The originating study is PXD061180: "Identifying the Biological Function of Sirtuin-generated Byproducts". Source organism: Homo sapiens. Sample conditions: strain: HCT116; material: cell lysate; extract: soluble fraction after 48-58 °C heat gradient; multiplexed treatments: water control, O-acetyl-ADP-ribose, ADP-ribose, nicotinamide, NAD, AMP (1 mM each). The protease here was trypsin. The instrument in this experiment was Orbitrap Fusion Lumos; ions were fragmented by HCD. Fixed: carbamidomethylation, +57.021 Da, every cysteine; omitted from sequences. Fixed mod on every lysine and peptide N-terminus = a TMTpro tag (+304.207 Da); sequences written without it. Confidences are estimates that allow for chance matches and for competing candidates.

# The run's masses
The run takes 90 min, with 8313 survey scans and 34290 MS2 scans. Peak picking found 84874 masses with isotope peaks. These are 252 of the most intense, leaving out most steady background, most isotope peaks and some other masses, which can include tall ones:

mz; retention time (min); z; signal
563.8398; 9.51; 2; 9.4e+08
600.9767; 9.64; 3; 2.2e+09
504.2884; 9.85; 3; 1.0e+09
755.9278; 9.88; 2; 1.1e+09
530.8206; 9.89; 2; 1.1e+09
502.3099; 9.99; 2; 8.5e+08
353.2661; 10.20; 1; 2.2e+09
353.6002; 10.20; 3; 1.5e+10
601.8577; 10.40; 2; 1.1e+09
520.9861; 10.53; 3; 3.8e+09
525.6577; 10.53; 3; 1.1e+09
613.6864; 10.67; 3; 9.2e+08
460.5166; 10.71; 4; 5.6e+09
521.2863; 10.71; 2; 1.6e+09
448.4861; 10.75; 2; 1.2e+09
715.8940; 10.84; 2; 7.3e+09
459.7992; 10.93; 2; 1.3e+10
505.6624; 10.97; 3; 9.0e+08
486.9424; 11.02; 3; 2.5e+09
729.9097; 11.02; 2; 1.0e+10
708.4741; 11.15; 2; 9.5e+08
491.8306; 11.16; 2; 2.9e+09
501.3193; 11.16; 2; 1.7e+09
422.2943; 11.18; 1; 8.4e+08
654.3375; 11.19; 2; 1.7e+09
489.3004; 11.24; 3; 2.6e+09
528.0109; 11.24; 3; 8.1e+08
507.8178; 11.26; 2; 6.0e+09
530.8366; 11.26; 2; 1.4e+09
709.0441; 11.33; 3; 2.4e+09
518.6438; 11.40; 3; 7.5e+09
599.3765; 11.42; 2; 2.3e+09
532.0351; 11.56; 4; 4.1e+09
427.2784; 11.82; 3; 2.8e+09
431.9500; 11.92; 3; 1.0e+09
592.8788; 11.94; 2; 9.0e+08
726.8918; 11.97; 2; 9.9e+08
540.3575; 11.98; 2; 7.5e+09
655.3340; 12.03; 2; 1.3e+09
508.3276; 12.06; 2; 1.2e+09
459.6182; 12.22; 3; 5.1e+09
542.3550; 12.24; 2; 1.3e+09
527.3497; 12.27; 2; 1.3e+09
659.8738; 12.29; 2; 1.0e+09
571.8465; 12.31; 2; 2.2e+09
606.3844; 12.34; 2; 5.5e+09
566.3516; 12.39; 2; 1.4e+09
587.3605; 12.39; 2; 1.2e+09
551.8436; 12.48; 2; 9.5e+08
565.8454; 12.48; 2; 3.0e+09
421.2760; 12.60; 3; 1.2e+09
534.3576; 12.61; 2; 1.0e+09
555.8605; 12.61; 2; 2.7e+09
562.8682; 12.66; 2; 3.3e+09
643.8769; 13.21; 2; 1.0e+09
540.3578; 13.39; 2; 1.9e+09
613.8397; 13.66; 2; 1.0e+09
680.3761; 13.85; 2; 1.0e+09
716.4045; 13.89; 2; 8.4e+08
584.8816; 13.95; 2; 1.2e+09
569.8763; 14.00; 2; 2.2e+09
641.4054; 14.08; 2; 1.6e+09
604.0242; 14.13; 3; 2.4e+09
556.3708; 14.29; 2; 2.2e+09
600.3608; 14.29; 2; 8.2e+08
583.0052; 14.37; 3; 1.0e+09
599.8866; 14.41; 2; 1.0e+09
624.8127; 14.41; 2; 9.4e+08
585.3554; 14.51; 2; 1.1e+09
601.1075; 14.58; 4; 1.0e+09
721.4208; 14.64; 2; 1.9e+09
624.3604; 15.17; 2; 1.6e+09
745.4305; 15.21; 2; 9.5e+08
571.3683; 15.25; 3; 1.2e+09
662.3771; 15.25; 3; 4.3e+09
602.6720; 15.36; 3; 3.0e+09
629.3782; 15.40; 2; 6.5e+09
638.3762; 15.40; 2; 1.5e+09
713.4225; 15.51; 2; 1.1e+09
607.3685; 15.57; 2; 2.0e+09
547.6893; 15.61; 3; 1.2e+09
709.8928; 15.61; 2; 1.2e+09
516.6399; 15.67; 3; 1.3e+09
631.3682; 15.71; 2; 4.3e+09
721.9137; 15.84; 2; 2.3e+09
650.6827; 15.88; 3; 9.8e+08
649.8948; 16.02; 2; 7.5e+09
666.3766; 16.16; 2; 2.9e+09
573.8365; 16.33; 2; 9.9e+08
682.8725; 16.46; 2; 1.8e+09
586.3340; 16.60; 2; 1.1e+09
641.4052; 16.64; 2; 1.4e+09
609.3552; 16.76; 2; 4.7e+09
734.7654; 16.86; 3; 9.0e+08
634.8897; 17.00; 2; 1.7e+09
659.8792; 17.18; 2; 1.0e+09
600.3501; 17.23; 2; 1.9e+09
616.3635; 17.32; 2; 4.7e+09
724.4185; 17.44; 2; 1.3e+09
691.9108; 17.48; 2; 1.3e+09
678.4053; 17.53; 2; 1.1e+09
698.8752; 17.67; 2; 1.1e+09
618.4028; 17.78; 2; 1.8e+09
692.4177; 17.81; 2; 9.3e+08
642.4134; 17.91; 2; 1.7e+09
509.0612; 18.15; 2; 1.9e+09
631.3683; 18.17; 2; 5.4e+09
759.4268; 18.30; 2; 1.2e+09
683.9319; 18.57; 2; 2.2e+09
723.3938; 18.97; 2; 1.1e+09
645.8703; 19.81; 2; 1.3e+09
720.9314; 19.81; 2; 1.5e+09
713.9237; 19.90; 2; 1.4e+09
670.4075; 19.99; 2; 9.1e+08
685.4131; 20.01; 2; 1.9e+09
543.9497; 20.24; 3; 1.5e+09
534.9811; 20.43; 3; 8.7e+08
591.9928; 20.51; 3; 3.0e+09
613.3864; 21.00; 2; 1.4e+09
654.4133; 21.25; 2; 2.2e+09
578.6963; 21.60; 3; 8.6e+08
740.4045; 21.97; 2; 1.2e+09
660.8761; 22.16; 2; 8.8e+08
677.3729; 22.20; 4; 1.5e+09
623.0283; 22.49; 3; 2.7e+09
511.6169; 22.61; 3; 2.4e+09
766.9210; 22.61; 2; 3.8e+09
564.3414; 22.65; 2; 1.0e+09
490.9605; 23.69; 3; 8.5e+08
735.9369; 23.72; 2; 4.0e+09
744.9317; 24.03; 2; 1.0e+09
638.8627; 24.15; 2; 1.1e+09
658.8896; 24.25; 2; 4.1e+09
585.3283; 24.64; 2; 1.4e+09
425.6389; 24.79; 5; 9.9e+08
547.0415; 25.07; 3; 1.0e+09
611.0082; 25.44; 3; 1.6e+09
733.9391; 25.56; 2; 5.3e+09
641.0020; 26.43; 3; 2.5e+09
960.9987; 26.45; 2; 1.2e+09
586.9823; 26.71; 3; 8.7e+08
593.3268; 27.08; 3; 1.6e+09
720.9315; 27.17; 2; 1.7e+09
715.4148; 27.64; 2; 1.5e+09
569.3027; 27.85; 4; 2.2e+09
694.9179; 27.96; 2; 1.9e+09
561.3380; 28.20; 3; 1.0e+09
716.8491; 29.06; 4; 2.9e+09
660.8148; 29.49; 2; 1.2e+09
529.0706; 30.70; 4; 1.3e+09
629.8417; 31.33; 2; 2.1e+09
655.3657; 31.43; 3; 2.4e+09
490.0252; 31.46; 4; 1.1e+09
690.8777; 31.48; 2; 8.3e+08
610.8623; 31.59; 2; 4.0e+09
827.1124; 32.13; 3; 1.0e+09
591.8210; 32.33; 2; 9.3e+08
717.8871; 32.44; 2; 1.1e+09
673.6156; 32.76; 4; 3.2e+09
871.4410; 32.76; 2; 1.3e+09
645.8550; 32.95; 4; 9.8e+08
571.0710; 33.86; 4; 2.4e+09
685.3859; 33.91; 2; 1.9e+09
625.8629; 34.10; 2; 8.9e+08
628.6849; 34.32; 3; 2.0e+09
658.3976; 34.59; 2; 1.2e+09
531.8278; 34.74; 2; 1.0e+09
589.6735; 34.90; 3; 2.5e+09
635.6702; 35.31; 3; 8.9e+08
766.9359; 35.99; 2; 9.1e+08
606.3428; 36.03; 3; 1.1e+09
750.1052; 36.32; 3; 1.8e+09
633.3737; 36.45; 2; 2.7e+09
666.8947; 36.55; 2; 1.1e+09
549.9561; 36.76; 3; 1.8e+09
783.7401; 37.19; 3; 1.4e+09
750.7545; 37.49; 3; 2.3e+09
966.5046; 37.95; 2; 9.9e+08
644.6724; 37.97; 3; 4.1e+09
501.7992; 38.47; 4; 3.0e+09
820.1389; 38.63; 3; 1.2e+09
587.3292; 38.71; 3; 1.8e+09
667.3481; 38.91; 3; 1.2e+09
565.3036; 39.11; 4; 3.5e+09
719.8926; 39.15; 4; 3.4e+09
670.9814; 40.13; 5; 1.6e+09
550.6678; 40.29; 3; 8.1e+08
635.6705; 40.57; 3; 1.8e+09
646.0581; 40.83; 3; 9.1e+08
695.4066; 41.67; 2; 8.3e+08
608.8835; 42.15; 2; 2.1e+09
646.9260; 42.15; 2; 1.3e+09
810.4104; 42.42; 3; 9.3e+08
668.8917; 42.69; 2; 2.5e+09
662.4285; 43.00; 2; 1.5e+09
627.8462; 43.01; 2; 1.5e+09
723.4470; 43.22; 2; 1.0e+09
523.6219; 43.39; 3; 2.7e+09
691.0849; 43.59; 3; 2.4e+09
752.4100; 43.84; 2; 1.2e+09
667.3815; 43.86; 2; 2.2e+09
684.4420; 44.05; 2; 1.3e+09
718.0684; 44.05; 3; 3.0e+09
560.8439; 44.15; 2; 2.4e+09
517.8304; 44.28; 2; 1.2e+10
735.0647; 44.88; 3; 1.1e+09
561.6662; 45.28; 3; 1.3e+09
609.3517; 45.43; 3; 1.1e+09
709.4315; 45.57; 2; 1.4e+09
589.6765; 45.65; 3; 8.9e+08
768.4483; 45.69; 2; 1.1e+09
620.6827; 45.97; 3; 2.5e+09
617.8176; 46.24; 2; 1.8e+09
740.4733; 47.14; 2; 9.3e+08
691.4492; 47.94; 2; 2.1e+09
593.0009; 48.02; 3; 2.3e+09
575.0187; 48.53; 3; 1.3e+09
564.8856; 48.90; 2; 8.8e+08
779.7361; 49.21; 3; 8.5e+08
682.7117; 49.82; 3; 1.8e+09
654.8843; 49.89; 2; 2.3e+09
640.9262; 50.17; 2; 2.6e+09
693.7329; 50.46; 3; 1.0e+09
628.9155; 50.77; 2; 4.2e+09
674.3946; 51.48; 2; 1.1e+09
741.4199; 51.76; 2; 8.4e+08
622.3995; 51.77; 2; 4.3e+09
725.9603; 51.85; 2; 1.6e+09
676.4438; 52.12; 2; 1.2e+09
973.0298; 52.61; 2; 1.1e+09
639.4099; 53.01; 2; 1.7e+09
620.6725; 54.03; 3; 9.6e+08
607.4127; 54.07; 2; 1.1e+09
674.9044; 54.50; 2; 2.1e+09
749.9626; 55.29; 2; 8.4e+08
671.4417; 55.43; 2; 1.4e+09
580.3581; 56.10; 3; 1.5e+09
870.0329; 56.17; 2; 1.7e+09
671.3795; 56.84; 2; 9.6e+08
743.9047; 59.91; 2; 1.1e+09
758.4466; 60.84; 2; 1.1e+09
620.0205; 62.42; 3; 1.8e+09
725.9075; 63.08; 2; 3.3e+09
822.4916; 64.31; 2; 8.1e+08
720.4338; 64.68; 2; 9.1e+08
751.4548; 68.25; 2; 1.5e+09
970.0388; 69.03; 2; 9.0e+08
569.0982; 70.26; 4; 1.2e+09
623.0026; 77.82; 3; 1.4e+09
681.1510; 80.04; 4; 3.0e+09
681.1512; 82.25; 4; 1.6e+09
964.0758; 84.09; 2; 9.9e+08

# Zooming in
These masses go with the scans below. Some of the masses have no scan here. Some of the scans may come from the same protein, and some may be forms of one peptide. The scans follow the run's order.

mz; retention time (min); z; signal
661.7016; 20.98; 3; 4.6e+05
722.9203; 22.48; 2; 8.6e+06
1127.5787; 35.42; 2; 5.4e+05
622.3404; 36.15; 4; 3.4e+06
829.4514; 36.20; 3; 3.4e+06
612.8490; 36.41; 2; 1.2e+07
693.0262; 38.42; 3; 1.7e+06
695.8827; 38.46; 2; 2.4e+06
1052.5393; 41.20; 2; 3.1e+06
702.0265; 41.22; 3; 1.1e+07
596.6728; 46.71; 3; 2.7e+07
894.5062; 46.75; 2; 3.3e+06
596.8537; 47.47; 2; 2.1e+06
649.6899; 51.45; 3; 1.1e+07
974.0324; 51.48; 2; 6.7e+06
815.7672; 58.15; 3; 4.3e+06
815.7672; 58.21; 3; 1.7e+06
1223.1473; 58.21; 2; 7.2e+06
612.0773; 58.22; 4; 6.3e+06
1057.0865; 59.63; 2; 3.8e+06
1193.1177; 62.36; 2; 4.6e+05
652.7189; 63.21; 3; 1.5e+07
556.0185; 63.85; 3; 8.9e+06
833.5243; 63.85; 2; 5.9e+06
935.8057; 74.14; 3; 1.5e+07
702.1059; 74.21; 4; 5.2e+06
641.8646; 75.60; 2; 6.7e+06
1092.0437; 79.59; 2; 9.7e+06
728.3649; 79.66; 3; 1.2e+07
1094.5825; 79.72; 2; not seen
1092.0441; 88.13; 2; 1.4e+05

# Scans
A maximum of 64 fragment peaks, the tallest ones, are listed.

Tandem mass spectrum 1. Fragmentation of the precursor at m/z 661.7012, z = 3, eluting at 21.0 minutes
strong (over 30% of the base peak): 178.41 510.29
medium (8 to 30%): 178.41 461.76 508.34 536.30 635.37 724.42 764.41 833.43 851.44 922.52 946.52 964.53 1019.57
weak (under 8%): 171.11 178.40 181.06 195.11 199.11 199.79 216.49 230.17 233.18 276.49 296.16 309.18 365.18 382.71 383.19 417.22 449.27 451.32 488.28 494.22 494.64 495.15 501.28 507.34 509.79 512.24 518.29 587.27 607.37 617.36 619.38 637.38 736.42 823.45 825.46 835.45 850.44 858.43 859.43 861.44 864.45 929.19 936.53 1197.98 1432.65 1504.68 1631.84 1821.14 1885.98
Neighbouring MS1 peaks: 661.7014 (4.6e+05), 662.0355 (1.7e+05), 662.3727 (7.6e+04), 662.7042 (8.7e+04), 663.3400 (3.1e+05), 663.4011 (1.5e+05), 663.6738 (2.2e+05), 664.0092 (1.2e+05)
Peak labels:
171.11: PT-CO internal
195.11: PP internal
199.11: PT internal
296.16: PPT internal
383.19: PPTS internal
449.27: b2
451.32: y1
461.76: y6++
501.28: y7-H2O++
508.34: y2
510.29: y7++
512.24: PPTSE internal
518.29: b3-H2O
536.30: b3
607.37: a4
617.36: b4-H2O
619.38: y3-H2O
635.37: b4
637.38: y3
724.42: y4
736.42: a5
764.41: b5
823.45: a6
825.46: y5
833.43: b6-H2O
851.44: b6
922.52: y6
936.53: a7
946.52: b7-H2O
964.53: b7
1019.57: y7
Possible sequences:
  GSSVESLPPTSEGK (confidence 99%)
From: Mitogen-activated protein kinase kinase kinase 7 (MAP3K7, O43318)

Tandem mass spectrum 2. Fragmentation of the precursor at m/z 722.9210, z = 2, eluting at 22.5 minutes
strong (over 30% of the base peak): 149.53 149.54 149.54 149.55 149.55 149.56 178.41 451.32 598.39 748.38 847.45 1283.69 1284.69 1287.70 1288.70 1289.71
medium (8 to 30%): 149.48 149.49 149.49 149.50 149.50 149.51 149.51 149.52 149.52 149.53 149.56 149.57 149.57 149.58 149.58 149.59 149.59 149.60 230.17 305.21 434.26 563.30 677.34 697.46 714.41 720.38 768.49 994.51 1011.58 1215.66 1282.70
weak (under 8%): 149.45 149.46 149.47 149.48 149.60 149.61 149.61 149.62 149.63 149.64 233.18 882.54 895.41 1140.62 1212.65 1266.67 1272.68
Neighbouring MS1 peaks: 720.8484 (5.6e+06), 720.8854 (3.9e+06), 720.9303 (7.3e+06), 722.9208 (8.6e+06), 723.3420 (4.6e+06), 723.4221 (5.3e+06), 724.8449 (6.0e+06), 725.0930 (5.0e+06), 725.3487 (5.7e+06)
Peak labels:
305.21: intact tag
434.26: b1
451.32: y1
563.30: b2
598.39: y2
677.34: b3
697.46: y3
714.41: prec-NH3++
720.38: a4
748.38: b4
768.49: y4
847.45: b5
882.54: y5
994.51: b6
1011.58: y6
Possible sequences:
  EENAVFK (confidence 99%)
From: DNA endonuclease RBBP8 (RBBP8, Q99708)

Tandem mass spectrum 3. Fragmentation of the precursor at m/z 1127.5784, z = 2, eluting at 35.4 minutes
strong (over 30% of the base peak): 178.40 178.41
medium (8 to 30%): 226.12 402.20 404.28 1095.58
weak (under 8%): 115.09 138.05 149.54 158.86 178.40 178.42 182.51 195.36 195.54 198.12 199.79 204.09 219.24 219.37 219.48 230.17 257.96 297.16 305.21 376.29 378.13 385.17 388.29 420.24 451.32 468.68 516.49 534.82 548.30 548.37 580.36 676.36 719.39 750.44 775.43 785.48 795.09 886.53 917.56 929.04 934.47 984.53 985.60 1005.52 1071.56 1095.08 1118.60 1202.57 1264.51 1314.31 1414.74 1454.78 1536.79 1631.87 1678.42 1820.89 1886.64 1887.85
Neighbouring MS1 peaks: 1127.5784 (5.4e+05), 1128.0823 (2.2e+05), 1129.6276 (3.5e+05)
Peak labels: -
Possible sequences: no peptide assigned

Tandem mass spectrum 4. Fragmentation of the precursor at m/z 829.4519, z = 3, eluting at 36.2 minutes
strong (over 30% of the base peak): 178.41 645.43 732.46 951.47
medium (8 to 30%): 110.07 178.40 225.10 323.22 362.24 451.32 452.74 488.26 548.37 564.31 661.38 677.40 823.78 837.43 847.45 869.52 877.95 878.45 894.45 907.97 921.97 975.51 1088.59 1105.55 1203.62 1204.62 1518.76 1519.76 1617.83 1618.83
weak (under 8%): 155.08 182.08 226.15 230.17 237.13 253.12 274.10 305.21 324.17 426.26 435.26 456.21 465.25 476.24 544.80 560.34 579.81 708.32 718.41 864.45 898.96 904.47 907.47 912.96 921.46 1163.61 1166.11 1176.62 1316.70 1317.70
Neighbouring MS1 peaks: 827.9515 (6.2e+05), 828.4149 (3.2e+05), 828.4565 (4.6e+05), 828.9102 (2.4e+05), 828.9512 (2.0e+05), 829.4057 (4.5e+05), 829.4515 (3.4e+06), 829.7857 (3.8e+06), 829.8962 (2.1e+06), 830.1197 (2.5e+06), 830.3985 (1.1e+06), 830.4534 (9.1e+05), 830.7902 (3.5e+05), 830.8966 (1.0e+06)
Peak labels:
110.07: immonium H
225.10: HS internal
237.13: VH internal
305.21: intact tag
323.22: y3++
324.17: VHS internal
362.24: b1
426.26: y5-H2O++
435.26: y5++
451.32: y1
548.37: y2
560.34: b3
645.43: y3
661.38: b4
718.41: b5
732.46: y4
823.78: prec-NH3+++
847.45: b6
869.52: y5
877.95: b15++
878.45: b15++ iso1
904.47: b7
921.46: b16++
921.97: b16++ iso1
975.51: b8
1088.59: b9
1203.62: b10
1204.62: b10 iso1
1316.70: b11
1317.70: b11 iso1
1518.76: b13
1519.76: b13 iso1
1617.83: b14
1618.83: b14 iso1
Possible sequences:
  GPTTGEGALDLSDVHSPPK (confidence 99%)
From: Centrosomal protein 43 (CEP43, O95684)

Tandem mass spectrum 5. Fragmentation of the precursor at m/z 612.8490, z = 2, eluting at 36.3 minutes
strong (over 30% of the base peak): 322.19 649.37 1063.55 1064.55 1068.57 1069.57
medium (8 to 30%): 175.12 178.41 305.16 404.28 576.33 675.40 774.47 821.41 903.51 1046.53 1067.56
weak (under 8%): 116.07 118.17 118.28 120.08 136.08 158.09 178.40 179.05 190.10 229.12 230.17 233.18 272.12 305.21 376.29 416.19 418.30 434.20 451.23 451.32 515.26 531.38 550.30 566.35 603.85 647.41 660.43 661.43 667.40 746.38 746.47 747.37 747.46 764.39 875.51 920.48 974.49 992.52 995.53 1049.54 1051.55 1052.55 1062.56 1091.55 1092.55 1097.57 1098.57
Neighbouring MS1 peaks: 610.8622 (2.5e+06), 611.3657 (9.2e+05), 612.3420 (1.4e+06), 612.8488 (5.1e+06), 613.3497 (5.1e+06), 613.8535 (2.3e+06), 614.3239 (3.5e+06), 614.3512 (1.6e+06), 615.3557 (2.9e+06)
Peak labels:
120.08: immonium F
158.09: y1-NH3
175.12: y1
229.12: VE internal
272.12: GDV internal
305.16: y2-NH3
305.21: intact tag
322.19: y2
376.29: a1
404.28: b1
434.20: y3-NH3
451.23: y3
550.30: y4
576.33: b3
603.85: prec-H2O++
647.41: a4
649.37: y5
675.40: b4
746.38: y6-H2O
746.47: a5
747.37: y6-NH3
764.39: y6
774.47: b5
821.41: y7
875.51: a6
903.51: b6
Possible sequences:
  VGDVVEFR (confidence 99%)
From: NADH-cytochrome b5 reductase 1 (CYB5R1, Q9UHQ9)

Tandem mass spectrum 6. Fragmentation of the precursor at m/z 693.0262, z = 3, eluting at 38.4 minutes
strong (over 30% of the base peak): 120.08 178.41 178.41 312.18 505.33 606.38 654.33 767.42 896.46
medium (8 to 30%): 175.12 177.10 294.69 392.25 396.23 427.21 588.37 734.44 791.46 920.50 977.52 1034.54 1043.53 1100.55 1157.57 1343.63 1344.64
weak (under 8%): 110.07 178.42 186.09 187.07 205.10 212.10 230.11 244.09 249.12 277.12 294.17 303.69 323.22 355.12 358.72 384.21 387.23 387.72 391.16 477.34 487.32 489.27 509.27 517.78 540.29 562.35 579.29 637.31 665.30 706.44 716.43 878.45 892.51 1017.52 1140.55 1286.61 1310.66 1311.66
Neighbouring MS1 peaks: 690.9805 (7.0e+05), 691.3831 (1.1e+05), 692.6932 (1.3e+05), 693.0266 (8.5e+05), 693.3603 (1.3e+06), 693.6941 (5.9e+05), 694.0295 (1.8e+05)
Peak labels:
110.07: immonium H
120.08: immonium F
175.12: y1
177.10: GF-CO internal
186.09: QG internal
187.07: GE internal
205.10: GF internal
212.10: TQ-H2O internal
230.11: TQ internal
244.09: GEG internal
249.12: FE-CO internal
277.12: FE internal
294.17: y2-H2O
312.18: y2
384.21: y6++
391.16: EGGF internal
392.25: b1
427.21: y3
477.34: a2
487.32: b2-H2O
505.33: b2
540.29: y4
579.29: y10++
588.37: b3-H2O
606.38: b3
637.31: y5-NH3
654.33: y5
706.44: a4
716.43: b4-H2O
734.44: b4
767.42: y6
791.46: b5
878.45: y7-H2O
892.51: a6
896.46: y7
920.50: b6
977.52: b7
1017.52: b8-NH3
1034.54: b8
1043.53: y8
1100.55: y9
1140.55: y10-NH3
1157.57: y10
1286.61: y11
1310.66: b10
1311.66: b10 iso1
1343.63: y12
1344.64: y12 iso1
Possible sequences:
  SITQGEGGFEINLDHR (confidence 99%)
From: ATP synthase mitochondrial F1 complex assembly factor 2 (ATPAF2, Q8N5M1)

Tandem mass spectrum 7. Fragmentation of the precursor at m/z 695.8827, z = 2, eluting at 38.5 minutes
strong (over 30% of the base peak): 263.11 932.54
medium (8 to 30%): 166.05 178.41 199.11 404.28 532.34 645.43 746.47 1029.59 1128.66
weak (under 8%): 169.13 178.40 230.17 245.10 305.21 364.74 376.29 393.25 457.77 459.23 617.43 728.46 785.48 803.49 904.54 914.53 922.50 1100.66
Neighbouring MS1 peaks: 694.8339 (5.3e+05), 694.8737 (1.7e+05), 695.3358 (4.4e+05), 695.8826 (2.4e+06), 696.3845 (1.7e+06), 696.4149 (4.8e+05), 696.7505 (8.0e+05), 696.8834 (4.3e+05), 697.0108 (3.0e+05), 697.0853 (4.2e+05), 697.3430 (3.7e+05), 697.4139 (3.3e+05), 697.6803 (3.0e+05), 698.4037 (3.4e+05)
Peak labels:
166.05: y1
199.11: y2-CH4SO
245.10: y2-H2O
263.11: y2
305.21: intact tag
376.29: a1
404.28: b1
459.23: y4
532.34: b2
617.43: a3
645.43: b3
728.46: b4-H2O
746.47: b4
785.48: b5-H2O
803.49: b5
904.54: a6
914.53: b6-H2O
932.54: b6
1029.59: b7
1100.66: a8
1128.66: b8
Possible sequences:
  VQLTGEPVPM(+15.99) (confidence 99%)
From: Poliovirus receptor (PVR, P15151)

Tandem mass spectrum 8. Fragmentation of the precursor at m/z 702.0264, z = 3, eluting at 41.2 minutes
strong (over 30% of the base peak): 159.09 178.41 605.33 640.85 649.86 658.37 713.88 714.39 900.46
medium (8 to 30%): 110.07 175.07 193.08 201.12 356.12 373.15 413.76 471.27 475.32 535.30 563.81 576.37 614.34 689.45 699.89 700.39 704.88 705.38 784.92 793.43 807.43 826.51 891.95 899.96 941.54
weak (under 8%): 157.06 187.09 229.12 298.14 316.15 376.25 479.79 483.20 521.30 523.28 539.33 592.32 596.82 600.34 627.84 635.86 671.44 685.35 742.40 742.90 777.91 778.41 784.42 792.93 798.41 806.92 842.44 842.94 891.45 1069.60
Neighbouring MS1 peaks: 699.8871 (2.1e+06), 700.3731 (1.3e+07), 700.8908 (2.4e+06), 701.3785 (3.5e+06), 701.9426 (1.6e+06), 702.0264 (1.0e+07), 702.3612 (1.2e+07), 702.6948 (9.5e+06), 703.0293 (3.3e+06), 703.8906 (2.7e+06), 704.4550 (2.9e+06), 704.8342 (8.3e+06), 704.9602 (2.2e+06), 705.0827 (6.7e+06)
Peak labels:
110.07: immonium H
159.09: immonium W
175.07: y2-H2O
193.08: y2
201.12: VT internal
229.12: DL internal
298.14: DLS-H2O internal
316.15: DLS internal
373.15: WAD internal
376.25: b1
413.76: b5++
471.27: b6++
475.32: b2
535.30: b7++
563.81: b8++
576.37: b3
605.33: b9-H2O++
614.34: b9++
640.85: b10-H2O++
649.86: b10++
671.44: b4-H2O
689.45: b4
704.88: b11-H2O++
705.38: b11-H2O++ iso1
713.88: b11++
714.39: b11++ iso1
798.41: b12-NH3++
806.92: b12++
807.43: b12++ iso1
826.51: b5
842.44: b13++
842.94: b13++ iso1
891.45: b14-NH3++
891.95: b14-NH3++ iso1
899.96: b14++
900.46: b14++ iso1
941.54: b6
1069.60: b7
Possible sequences:
  AVTLHDQGTAQWADLSS (confidence 99%)
From: Ubiquitin-like modifier-activating enzyme 1 (UBA1, P22314)

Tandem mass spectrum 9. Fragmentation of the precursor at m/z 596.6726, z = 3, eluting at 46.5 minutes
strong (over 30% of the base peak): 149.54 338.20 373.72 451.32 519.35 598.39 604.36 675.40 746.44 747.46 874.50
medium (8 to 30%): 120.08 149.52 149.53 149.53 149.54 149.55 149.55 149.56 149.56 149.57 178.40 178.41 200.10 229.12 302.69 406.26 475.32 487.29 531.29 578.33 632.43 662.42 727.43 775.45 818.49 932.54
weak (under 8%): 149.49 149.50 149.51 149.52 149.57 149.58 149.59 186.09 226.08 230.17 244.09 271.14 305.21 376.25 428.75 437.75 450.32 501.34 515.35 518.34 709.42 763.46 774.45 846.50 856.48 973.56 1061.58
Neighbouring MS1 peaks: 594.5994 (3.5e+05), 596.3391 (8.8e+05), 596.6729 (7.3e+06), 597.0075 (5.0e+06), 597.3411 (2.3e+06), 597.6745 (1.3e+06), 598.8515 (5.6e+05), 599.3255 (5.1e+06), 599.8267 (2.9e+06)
Peak labels:
120.08: immonium F
305.21: intact tag
406.26: b1
451.32: y1
501.34: b2-H2O
519.35: b2
598.39: y2
632.43: b3
709.42: y3-H2O
727.43: y3
747.46: b4
818.49: b5
856.48: y4
932.54: b6
1061.58: b7
Possible sequences:
  TILDANEEFK (confidence 99%)
From: Vesicle transport protein SEC20 (BNIP1, Q12981)

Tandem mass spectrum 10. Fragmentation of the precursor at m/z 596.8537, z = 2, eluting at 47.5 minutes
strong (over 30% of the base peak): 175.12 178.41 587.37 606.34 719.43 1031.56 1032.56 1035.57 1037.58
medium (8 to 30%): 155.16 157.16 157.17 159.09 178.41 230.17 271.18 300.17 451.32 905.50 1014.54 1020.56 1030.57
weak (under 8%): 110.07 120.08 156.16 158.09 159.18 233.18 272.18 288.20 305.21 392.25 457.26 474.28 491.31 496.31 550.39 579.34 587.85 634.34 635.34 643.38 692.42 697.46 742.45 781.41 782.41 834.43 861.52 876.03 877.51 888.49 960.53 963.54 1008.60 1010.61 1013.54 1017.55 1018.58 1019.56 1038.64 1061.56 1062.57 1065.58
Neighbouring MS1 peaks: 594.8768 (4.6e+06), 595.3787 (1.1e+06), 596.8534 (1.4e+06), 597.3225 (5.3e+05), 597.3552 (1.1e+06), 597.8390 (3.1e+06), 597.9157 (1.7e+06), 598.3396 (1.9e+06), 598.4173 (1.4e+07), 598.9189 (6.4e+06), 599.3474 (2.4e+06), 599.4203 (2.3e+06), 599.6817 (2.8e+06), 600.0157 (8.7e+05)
Peak labels:
158.09: y1-NH3
159.09: immonium W
175.12: y1
271.18: y2-NH3
288.20: y2
305.21: intact tag
392.25: b1
457.26: y3-NH3
474.28: y3
491.31: b2
587.37: y4
587.85: prec-H2O++
606.34: b3
719.43: b4
877.51: a5
905.50: b5
1018.58: b6
Possible sequences:
  SVDIWLR (confidence 99%)
From: Poliovirus receptor (PVR, P15151)

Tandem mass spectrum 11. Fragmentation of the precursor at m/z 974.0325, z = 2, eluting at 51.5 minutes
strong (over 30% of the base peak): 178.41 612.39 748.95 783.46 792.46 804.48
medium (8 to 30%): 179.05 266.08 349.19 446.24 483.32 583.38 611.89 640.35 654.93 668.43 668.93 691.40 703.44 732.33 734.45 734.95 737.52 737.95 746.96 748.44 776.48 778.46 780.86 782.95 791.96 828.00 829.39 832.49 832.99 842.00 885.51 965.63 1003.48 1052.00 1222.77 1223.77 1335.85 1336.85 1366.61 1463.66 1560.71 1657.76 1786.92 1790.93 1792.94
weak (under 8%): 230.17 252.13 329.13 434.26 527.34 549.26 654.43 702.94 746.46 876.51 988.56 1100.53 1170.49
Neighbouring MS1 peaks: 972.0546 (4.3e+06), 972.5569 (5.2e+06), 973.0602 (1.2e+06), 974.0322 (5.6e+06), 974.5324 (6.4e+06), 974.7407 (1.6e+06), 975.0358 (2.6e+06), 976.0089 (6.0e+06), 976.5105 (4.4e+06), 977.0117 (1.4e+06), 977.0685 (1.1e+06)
Peak labels:
179.05: y1
266.08: y2
611.89: b6++
612.39: b6++ iso1
668.43: b7++
668.93: b7++ iso1
737.52: b1
748.44: b8++
782.95: b9-H2O++
791.96: b9++
832.49: b10-H2O++
965.63: b3
1222.77: b6
1223.77: b6 iso1
1335.85: b7
1336.85: b7 iso1
Possible sequences:
  KLDSLGLCSVSC (confidence 99%)
From: Translational activator of cytochrome c oxidase 1 (TACO1, Q9BSH4)

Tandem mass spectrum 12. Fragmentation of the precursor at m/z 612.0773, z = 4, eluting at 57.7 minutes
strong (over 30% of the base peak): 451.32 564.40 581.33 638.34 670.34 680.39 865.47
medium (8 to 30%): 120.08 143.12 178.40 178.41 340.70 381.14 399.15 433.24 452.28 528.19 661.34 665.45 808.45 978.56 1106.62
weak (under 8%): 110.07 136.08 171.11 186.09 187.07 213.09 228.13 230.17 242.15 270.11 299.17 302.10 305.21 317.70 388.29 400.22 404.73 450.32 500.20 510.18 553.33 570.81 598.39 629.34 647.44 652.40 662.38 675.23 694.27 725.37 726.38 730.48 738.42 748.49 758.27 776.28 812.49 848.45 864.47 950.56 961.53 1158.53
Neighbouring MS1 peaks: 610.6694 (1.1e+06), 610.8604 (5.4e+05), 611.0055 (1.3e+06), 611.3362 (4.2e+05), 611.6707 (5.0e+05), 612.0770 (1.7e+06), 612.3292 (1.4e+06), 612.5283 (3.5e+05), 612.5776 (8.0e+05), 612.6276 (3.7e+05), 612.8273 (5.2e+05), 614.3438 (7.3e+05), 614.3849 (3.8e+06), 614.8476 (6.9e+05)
Peak labels:
120.08: immonium F
143.12: GL-CO internal
171.11: GL internal
186.09: QG internal
187.07: GE internal
213.09: PN(+0.98) internal
228.13: VQ internal
242.15: LQ internal
270.11: PN(+0.98)G internal
299.17: QGL internal
302.10: N(+0.98)GE internal
305.21: intact tag
399.15: PN(+0.98)GE internal
451.32: y1
452.28: b1
528.19: PN(+0.98)GEE internal
553.33: a2
564.40: y2
581.33: b2
638.34: y9-CH4SO++
647.44: y3-H2O
652.40: a3
661.34: y9-H2O++
662.38: b3-H2O
665.45: y3
670.34: y9++
675.23: PN(+0.98)GEEM(+15.99) internal
680.39: b3
725.37: y10-H2O++
748.49: y4-CH4SO
808.45: b4
812.49: y4
848.45: b5-NH3
865.47: b5
950.56: a6
961.53: b6-NH3
978.56: b6
1106.62: b7
Possible sequences:
  FEVQGLQPN(+0.98)GEEM(+15.99)TLK (confidence 90%)
From: Ubiquitin-like modifier-activating enzyme 1 (UBA1, P22314)

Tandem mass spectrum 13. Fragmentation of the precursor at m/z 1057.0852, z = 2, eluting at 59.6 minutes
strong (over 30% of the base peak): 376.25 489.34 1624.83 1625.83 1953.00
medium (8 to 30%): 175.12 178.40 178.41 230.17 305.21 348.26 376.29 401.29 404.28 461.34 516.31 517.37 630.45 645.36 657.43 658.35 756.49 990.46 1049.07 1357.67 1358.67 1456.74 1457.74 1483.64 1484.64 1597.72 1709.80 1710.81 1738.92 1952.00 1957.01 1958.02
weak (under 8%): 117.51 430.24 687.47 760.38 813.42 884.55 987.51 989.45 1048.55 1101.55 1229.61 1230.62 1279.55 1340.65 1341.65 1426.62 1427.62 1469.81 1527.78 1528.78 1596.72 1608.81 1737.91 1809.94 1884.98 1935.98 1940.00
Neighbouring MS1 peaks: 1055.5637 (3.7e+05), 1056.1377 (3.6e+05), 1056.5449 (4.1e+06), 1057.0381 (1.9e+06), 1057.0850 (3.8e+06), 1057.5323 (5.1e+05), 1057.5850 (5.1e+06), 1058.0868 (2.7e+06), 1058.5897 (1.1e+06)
Peak labels:
175.12: y1
305.21: intact tag
348.26: a1
376.25: b1
401.29: y3
461.34: a2
489.34: b2
516.31: y4
645.36: y5
657.43: b4
756.49: b5
760.38: y6
884.55: b6
987.51: y8
1101.55: y9
1229.61: y10
1230.62: y10 iso1
1340.65: y11-NH3
1341.65: y11-NH3 iso1
1357.67: y11
1358.67: y11 iso1
1456.74: y12
1457.74: y12 iso1
1527.78: y13
1528.78: y13 iso1
1624.83: y14
1737.91: y15
Possible sequences:
  ALPAVQQNNLDEDLIR (confidence 99%)
From: Ubiquitin-like modifier-activating enzyme 1 (UBA1, P22314)
Apparently also in the isolation window: VLLGFSSDESDVEASPR, 2+, precursor 1056.55. Ions: y4 430.24, b2 517.37, b3 630.45, y6 658.35, b4 687.47, y9 989.45

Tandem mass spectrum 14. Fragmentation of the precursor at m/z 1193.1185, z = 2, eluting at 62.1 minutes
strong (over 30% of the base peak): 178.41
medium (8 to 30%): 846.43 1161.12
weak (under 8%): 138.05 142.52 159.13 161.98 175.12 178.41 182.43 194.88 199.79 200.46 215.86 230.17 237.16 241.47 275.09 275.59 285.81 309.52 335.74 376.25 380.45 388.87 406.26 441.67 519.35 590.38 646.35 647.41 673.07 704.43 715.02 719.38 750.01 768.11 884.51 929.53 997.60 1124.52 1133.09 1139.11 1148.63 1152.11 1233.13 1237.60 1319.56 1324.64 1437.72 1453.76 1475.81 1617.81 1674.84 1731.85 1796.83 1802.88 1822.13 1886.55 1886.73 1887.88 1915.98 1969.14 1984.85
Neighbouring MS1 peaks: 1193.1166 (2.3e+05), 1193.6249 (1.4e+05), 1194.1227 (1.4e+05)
Peak labels:
175.12: y1
406.26: b1
519.35: b2
590.38: b3
646.35: y5
647.41: b4
704.43: b5
846.43: y7
884.51: b7-CH4SO
997.60: b8-CH4SO
1124.52: y9
1148.63: b9
1161.12: prec-CH4SO++
1237.60: y10
1324.64: y11
1437.72: y12
1475.81: b12-CH4SO
1617.81: y14-CH4SO
1674.84: y15-CH4SO
1731.85: y16-CH4SO
1802.88: y17-CH4SO
1915.98: y18-CH4SO
Possible sequences:
  TLAGGPM(+15.99)ISIYDAETEQLR (confidence 99%)
From: Protein N-terminal asparagine amidohydrolase (NTAN1, Q96AB6)

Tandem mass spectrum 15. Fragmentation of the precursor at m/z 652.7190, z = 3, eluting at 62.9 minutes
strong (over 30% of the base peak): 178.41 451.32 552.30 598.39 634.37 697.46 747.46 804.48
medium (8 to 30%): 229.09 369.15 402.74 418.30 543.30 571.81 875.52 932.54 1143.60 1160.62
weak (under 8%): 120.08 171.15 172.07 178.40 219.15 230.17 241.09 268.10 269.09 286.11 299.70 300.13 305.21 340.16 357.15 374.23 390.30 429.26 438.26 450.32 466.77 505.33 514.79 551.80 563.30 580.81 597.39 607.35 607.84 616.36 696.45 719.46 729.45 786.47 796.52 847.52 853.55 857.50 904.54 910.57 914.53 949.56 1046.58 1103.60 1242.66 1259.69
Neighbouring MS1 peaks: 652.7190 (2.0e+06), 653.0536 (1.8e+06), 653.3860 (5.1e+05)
Peak labels:
120.08: immonium F
172.07: GN internal
229.09: GNG internal
286.11: GNGG internal
299.70: y2++
300.13: GAGN internal
305.21: intact tag
390.30: a1
418.30: b1
451.32: y1
505.33: b2
598.39: y2
616.36: b3-H2O
634.37: b3
697.46: y3
719.46: a4
729.45: b4-H2O
747.46: b4
786.47: b5-H2O
796.52: y4
804.48: b5
847.52: a6
853.55: y5
857.50: b6-H2O
875.52: b6
904.54: a7
910.57: y6
914.53: b7-H2O
932.54: b7
1046.58: b8
1103.60: b9
1143.60: b10-NH3
1160.62: b10
1242.66: b11-NH3
1259.69: b11
Possible sequences:
  ISELGAGNGGVVFK (confidence 99%)
From: Dual specificity mitogen-activated protein kinase kinase 1 (MAP2K1, Q02750)

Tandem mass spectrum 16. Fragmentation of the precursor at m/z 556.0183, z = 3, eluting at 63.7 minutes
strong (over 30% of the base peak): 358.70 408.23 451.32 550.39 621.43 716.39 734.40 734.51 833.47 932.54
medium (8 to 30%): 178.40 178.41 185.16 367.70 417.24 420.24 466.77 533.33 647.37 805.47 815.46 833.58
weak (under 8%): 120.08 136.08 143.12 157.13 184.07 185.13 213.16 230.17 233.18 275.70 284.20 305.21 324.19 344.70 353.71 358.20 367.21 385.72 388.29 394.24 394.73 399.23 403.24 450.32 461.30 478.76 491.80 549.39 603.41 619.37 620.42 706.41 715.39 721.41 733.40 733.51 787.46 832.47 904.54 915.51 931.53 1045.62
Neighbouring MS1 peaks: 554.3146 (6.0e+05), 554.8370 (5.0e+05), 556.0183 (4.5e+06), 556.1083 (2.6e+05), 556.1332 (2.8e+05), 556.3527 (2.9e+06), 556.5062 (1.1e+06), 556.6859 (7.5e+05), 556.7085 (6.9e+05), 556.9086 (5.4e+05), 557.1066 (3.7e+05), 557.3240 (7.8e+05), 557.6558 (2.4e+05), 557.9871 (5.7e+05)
Peak labels:
157.13: IA-CO internal
185.13: IA internal
185.16: VI-CO internal
213.16: VI internal
275.70: y2++
284.20: VIA internal
305.21: intact tag
420.24: b1
451.32: y1
533.33: b2
550.39: y2
603.41: y3-H2O
619.37: a3
621.43: y3
647.37: b3
706.41: a4
716.39: b4-H2O
734.40: b4
734.51: y4
805.47: a5
815.46: b5-H2O
833.47: b5
833.58: y5
904.54: a6
915.51: b6-NH3
932.54: b6
1045.62: b7
Possible sequences:
  DLNSVVIAVK (confidence 99%)
From: Phosphofurin acidic cluster sorting protein 1 (PACS1, Q6VY07)

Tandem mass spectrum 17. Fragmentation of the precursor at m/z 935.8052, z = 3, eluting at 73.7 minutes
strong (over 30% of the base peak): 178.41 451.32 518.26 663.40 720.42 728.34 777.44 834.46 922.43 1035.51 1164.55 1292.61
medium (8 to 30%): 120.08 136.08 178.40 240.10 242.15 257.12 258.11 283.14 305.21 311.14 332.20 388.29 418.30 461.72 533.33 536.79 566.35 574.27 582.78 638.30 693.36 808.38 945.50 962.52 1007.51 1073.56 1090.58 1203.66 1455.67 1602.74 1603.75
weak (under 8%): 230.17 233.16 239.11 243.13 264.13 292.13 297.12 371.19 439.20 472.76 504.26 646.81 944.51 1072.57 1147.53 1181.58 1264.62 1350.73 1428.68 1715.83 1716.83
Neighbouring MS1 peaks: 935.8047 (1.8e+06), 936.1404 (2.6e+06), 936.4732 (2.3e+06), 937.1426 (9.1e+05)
Peak labels:
120.08: immonium F
136.08: immonium Y
240.10: EQ-H2O internal
242.15: IQ internal
243.13: LE internal
257.12: QQ internal
258.11: EQ internal
264.13: QY-CO internal
283.14: YF-CO internal
292.13: QY internal
305.21: intact tag
311.14: YF internal
332.20: y3++
371.19: LEQ internal
418.30: b1
439.20: QYF internal
451.32: y1
472.76: y7-H2O++
533.33: b2
536.79: y8-H2O++
566.35: y2
663.40: y3
693.36: b3
720.42: y4
777.44: y5
808.38: b4
834.46: y6
922.43: b5
944.51: y7-H2O
945.50: y7-NH3
962.52: y7
1007.51: a6
1035.51: b6
1072.57: y8-H2O
1073.56: y8-NH3
1090.58: y8
1147.53: b7-NH3
1164.55: b7
1203.66: y9
1264.62: a8
1292.61: b8
1350.73: y10
1455.67: b9
1602.74: b10
1603.75: b10 iso1
1715.83: b11
1716.83: b11 iso1
Possible sequences:
  IDCDNLEQYFIQQGGGPDK (confidence 99%)
From: ATP-dependent RNA helicase DDX1 (DDX1, Q92499)

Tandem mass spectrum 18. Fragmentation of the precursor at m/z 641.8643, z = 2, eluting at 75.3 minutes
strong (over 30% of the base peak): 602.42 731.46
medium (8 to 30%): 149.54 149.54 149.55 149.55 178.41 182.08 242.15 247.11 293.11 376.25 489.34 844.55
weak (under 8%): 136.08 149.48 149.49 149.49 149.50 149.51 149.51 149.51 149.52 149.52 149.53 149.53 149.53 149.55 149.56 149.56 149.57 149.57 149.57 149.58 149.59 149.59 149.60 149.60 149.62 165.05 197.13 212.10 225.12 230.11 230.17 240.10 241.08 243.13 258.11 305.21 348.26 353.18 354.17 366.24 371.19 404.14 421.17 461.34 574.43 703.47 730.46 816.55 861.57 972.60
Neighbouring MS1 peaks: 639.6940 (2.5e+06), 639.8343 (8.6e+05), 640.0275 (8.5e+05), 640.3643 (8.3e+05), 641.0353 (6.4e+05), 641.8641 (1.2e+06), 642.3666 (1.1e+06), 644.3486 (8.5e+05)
Peak labels:
136.08: immonium Y
182.08: y1
225.12: LE-H2O internal
230.11: QE-CO internal
240.10: QE-H2O internal
242.15: LQ internal
243.13: LE internal
258.11: QE internal
293.11: y2-H2O
305.21: intact tag
348.26: a1
353.18: ELQ-H2O internal
371.19: ELQ internal
376.25: b1
421.17: y3-H2O
461.34: a2
489.34: b2
574.43: a3
602.42: b3
703.47: a4
731.46: b4
816.55: a5
844.55: b5
972.60: b6
Possible sequences:
  ALLELQEY (confidence 99%)
From: Inosine triphosphate pyrophosphatase (ITPA, Q9BY32)

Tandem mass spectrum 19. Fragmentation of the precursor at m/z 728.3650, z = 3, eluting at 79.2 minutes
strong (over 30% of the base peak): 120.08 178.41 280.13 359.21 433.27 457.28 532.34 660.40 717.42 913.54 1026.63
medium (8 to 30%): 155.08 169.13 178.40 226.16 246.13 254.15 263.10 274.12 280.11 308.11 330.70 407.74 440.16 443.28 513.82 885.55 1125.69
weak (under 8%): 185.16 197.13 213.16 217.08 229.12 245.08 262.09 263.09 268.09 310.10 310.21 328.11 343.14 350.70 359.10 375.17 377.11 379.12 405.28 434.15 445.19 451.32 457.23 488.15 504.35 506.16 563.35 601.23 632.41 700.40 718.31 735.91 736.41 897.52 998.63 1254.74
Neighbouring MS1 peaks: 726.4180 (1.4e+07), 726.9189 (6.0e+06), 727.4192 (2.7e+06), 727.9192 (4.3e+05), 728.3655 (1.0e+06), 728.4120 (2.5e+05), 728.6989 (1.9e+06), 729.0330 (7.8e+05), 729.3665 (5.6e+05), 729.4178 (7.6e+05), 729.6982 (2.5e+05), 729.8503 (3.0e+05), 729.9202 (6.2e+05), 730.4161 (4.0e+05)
Peak labels:
120.08: immonium F
155.08: GP internal
169.13: PV-CO internal
185.16: VL-CO internal
197.13: PV internal
213.16: VL internal
217.08: DT internal
229.12: VE internal
245.08: ED internal
246.13: CL-CO internal
254.15: GPV internal
262.09: TC internal
263.10: y2-NH3
274.12: CL internal
280.11: CF-CO internal
280.13: y2
308.11: CF internal
310.21: PVL internal
359.10: DTC-H2O internal
375.17: TCL internal
377.11: DTC internal
405.28: a1
433.27: b1
434.15: CLC internal
440.16: y3
445.19: VEDT internal
457.23: LVED internal
504.35: a2
506.16: EDTC internal
532.34: b2
632.41: a3
660.40: b3
700.40: b4-NH3
717.42: b4
885.55: a6
913.54: b6
998.63: a7
1026.63: b7
1125.69: b8
1254.74: b9
Possible sequences:
  QVQGPVLVEDTCLCFN (confidence 99%)
From: Inosine triphosphate pyrophosphatase (ITPA, Q9BY32)

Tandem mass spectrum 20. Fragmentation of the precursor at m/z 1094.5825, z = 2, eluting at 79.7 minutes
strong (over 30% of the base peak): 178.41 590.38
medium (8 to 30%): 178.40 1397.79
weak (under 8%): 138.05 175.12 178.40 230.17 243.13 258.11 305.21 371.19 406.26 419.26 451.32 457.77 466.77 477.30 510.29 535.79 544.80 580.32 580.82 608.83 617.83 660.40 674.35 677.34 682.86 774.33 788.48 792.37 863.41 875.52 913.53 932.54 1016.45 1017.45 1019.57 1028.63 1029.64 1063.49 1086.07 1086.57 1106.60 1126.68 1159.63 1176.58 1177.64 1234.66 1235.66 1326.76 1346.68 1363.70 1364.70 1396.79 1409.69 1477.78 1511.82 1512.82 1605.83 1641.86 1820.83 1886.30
Peak labels:
175.12: y1
305.21: intact tag
419.26: b1
677.34: b3
792.37: b4
863.41: b5
913.53: y9
1063.49: b7
1086.07: prec-NH3++
1086.57: prec-NH3++ iso1
1176.58: b8
1346.68: b10
1396.79: y14
1511.82: y15
1512.82: y15 iso1
Possible sequences:
  NEEDAAELVALAQAVNAR (confidence 90%)
From: Ubiquitin-like modifier-activating enzyme 1 (UBA1, P22314)

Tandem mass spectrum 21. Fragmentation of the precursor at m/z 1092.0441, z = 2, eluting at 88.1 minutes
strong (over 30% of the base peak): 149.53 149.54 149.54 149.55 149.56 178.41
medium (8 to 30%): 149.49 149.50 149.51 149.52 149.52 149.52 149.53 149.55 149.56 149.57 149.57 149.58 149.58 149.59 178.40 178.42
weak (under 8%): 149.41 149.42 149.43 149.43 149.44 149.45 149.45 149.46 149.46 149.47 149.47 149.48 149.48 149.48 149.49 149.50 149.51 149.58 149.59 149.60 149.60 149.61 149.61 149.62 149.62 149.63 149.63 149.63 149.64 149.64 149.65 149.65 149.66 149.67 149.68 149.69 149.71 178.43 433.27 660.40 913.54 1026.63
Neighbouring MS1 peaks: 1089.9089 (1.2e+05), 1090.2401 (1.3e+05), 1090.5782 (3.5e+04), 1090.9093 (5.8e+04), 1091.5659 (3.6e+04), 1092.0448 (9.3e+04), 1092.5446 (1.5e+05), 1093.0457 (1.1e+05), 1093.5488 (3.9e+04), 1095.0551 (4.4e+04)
Peak labels:
433.27: b1
660.40: b3
913.54: b6
1026.63: b7
Possible sequences:
  QVQGPVLVEDTCLCFN (confidence 25%)
From: Inosine triphosphate pyrophosphatase (ITPA, Q9BY32), if the peptide is right

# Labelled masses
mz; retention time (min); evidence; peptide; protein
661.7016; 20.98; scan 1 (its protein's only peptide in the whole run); GSSVESLPPTSEGK; MAP3K7 (rests on one peptide)
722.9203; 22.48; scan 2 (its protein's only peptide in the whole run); EENAVFK; RBBP8 (rests on one peptide)
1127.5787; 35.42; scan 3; unlabelled; -
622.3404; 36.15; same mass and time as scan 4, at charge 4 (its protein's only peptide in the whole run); GPTTGEGALDLSDVHSPPK; CEP43 (rests on one peptide)
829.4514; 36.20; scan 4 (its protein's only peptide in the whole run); GPTTGEGALDLSDVHSPPK; CEP43 (rests on one peptide)
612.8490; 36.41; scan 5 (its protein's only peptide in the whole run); VGDVVEFR; CYB5R1 (rests on one peptide)
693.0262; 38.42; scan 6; SITQGEGGFEINLDHR; ATPAF2
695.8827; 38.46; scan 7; VQLTGEPVPM(+15.99); PVR
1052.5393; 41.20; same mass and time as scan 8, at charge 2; AVTLHDQGTAQWADLSS; UBA1
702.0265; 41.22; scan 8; AVTLHDQGTAQWADLSS; UBA1
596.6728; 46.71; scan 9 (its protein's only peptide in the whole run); TILDANEEFK; BNIP1 (rests on one peptide)
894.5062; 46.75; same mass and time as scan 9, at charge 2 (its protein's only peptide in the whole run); TILDANEEFK; BNIP1 (rests on one peptide)
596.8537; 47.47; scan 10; SVDIWLR; PVR
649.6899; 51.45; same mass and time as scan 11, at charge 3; KLDSLGLCSVSC; TACO1
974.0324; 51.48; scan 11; KLDSLGLCSVSC; TACO1
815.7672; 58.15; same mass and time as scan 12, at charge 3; FEVQGLQPN(+0.98)GEEM(+15.99)TLK; UBA1
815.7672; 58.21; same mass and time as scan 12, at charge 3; FEVQGLQPN(+0.98)GEEM(+15.99)TLK; UBA1
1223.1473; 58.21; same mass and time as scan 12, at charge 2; FEVQGLQPN(+0.98)GEEM(+15.99)TLK; UBA1
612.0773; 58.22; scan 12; FEVQGLQPN(+0.98)GEEM(+15.99)TLK; UBA1
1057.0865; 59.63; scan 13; ALPAVQQNNLDEDLIR; UBA1
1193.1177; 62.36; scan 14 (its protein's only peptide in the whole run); TLAGGPM(+15.99)ISIYDAETEQLR; NTAN1 (rests on one peptide)
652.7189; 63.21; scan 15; ISELGAGNGGVVFK; MAP2K1
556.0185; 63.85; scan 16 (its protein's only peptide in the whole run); DLNSVVIAVK; PACS1 (rests on one peptide)
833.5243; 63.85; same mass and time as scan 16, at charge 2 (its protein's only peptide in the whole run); DLNSVVIAVK; PACS1 (rests on one peptide)
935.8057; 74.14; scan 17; IDCDNLEQYFIQQGGGPDK; DDX1
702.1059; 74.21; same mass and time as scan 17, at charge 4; IDCDNLEQYFIQQGGGPDK; DDX1
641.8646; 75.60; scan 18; ALLELQEY; ITPA
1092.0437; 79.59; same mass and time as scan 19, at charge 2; QVQGPVLVEDTCLCFN; ITPA
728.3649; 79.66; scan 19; QVQGPVLVEDTCLCFN; ITPA
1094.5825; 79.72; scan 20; NEEDAAELVALAQAVNAR; UBA1
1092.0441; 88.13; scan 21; QVQGPVLVEDTCLCFN (only a guess); ITPA, if the peptide is right

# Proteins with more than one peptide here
- Scans 7 and 10: 2 peptides of Poliovirus receptor (PVR, P15151). These scans cover residues 134-140 and 154-163 of its 417 residues.
- Scans 8, 12, 13 and 20: 4 peptides of Ubiquitin-like modifier-activating enzyme 1 (UBA1, P22314). These scans cover residues 98-114, 351-384 and 958-973 of its 1058 residues.
- Scans 18 and 19: 2 peptides of Inosine triphosphate pyrophosphatase (ITPA, Q9BY32). These scans cover residues 63-78 and 181-188 of its 194 residues. Scan 21 may belong here too.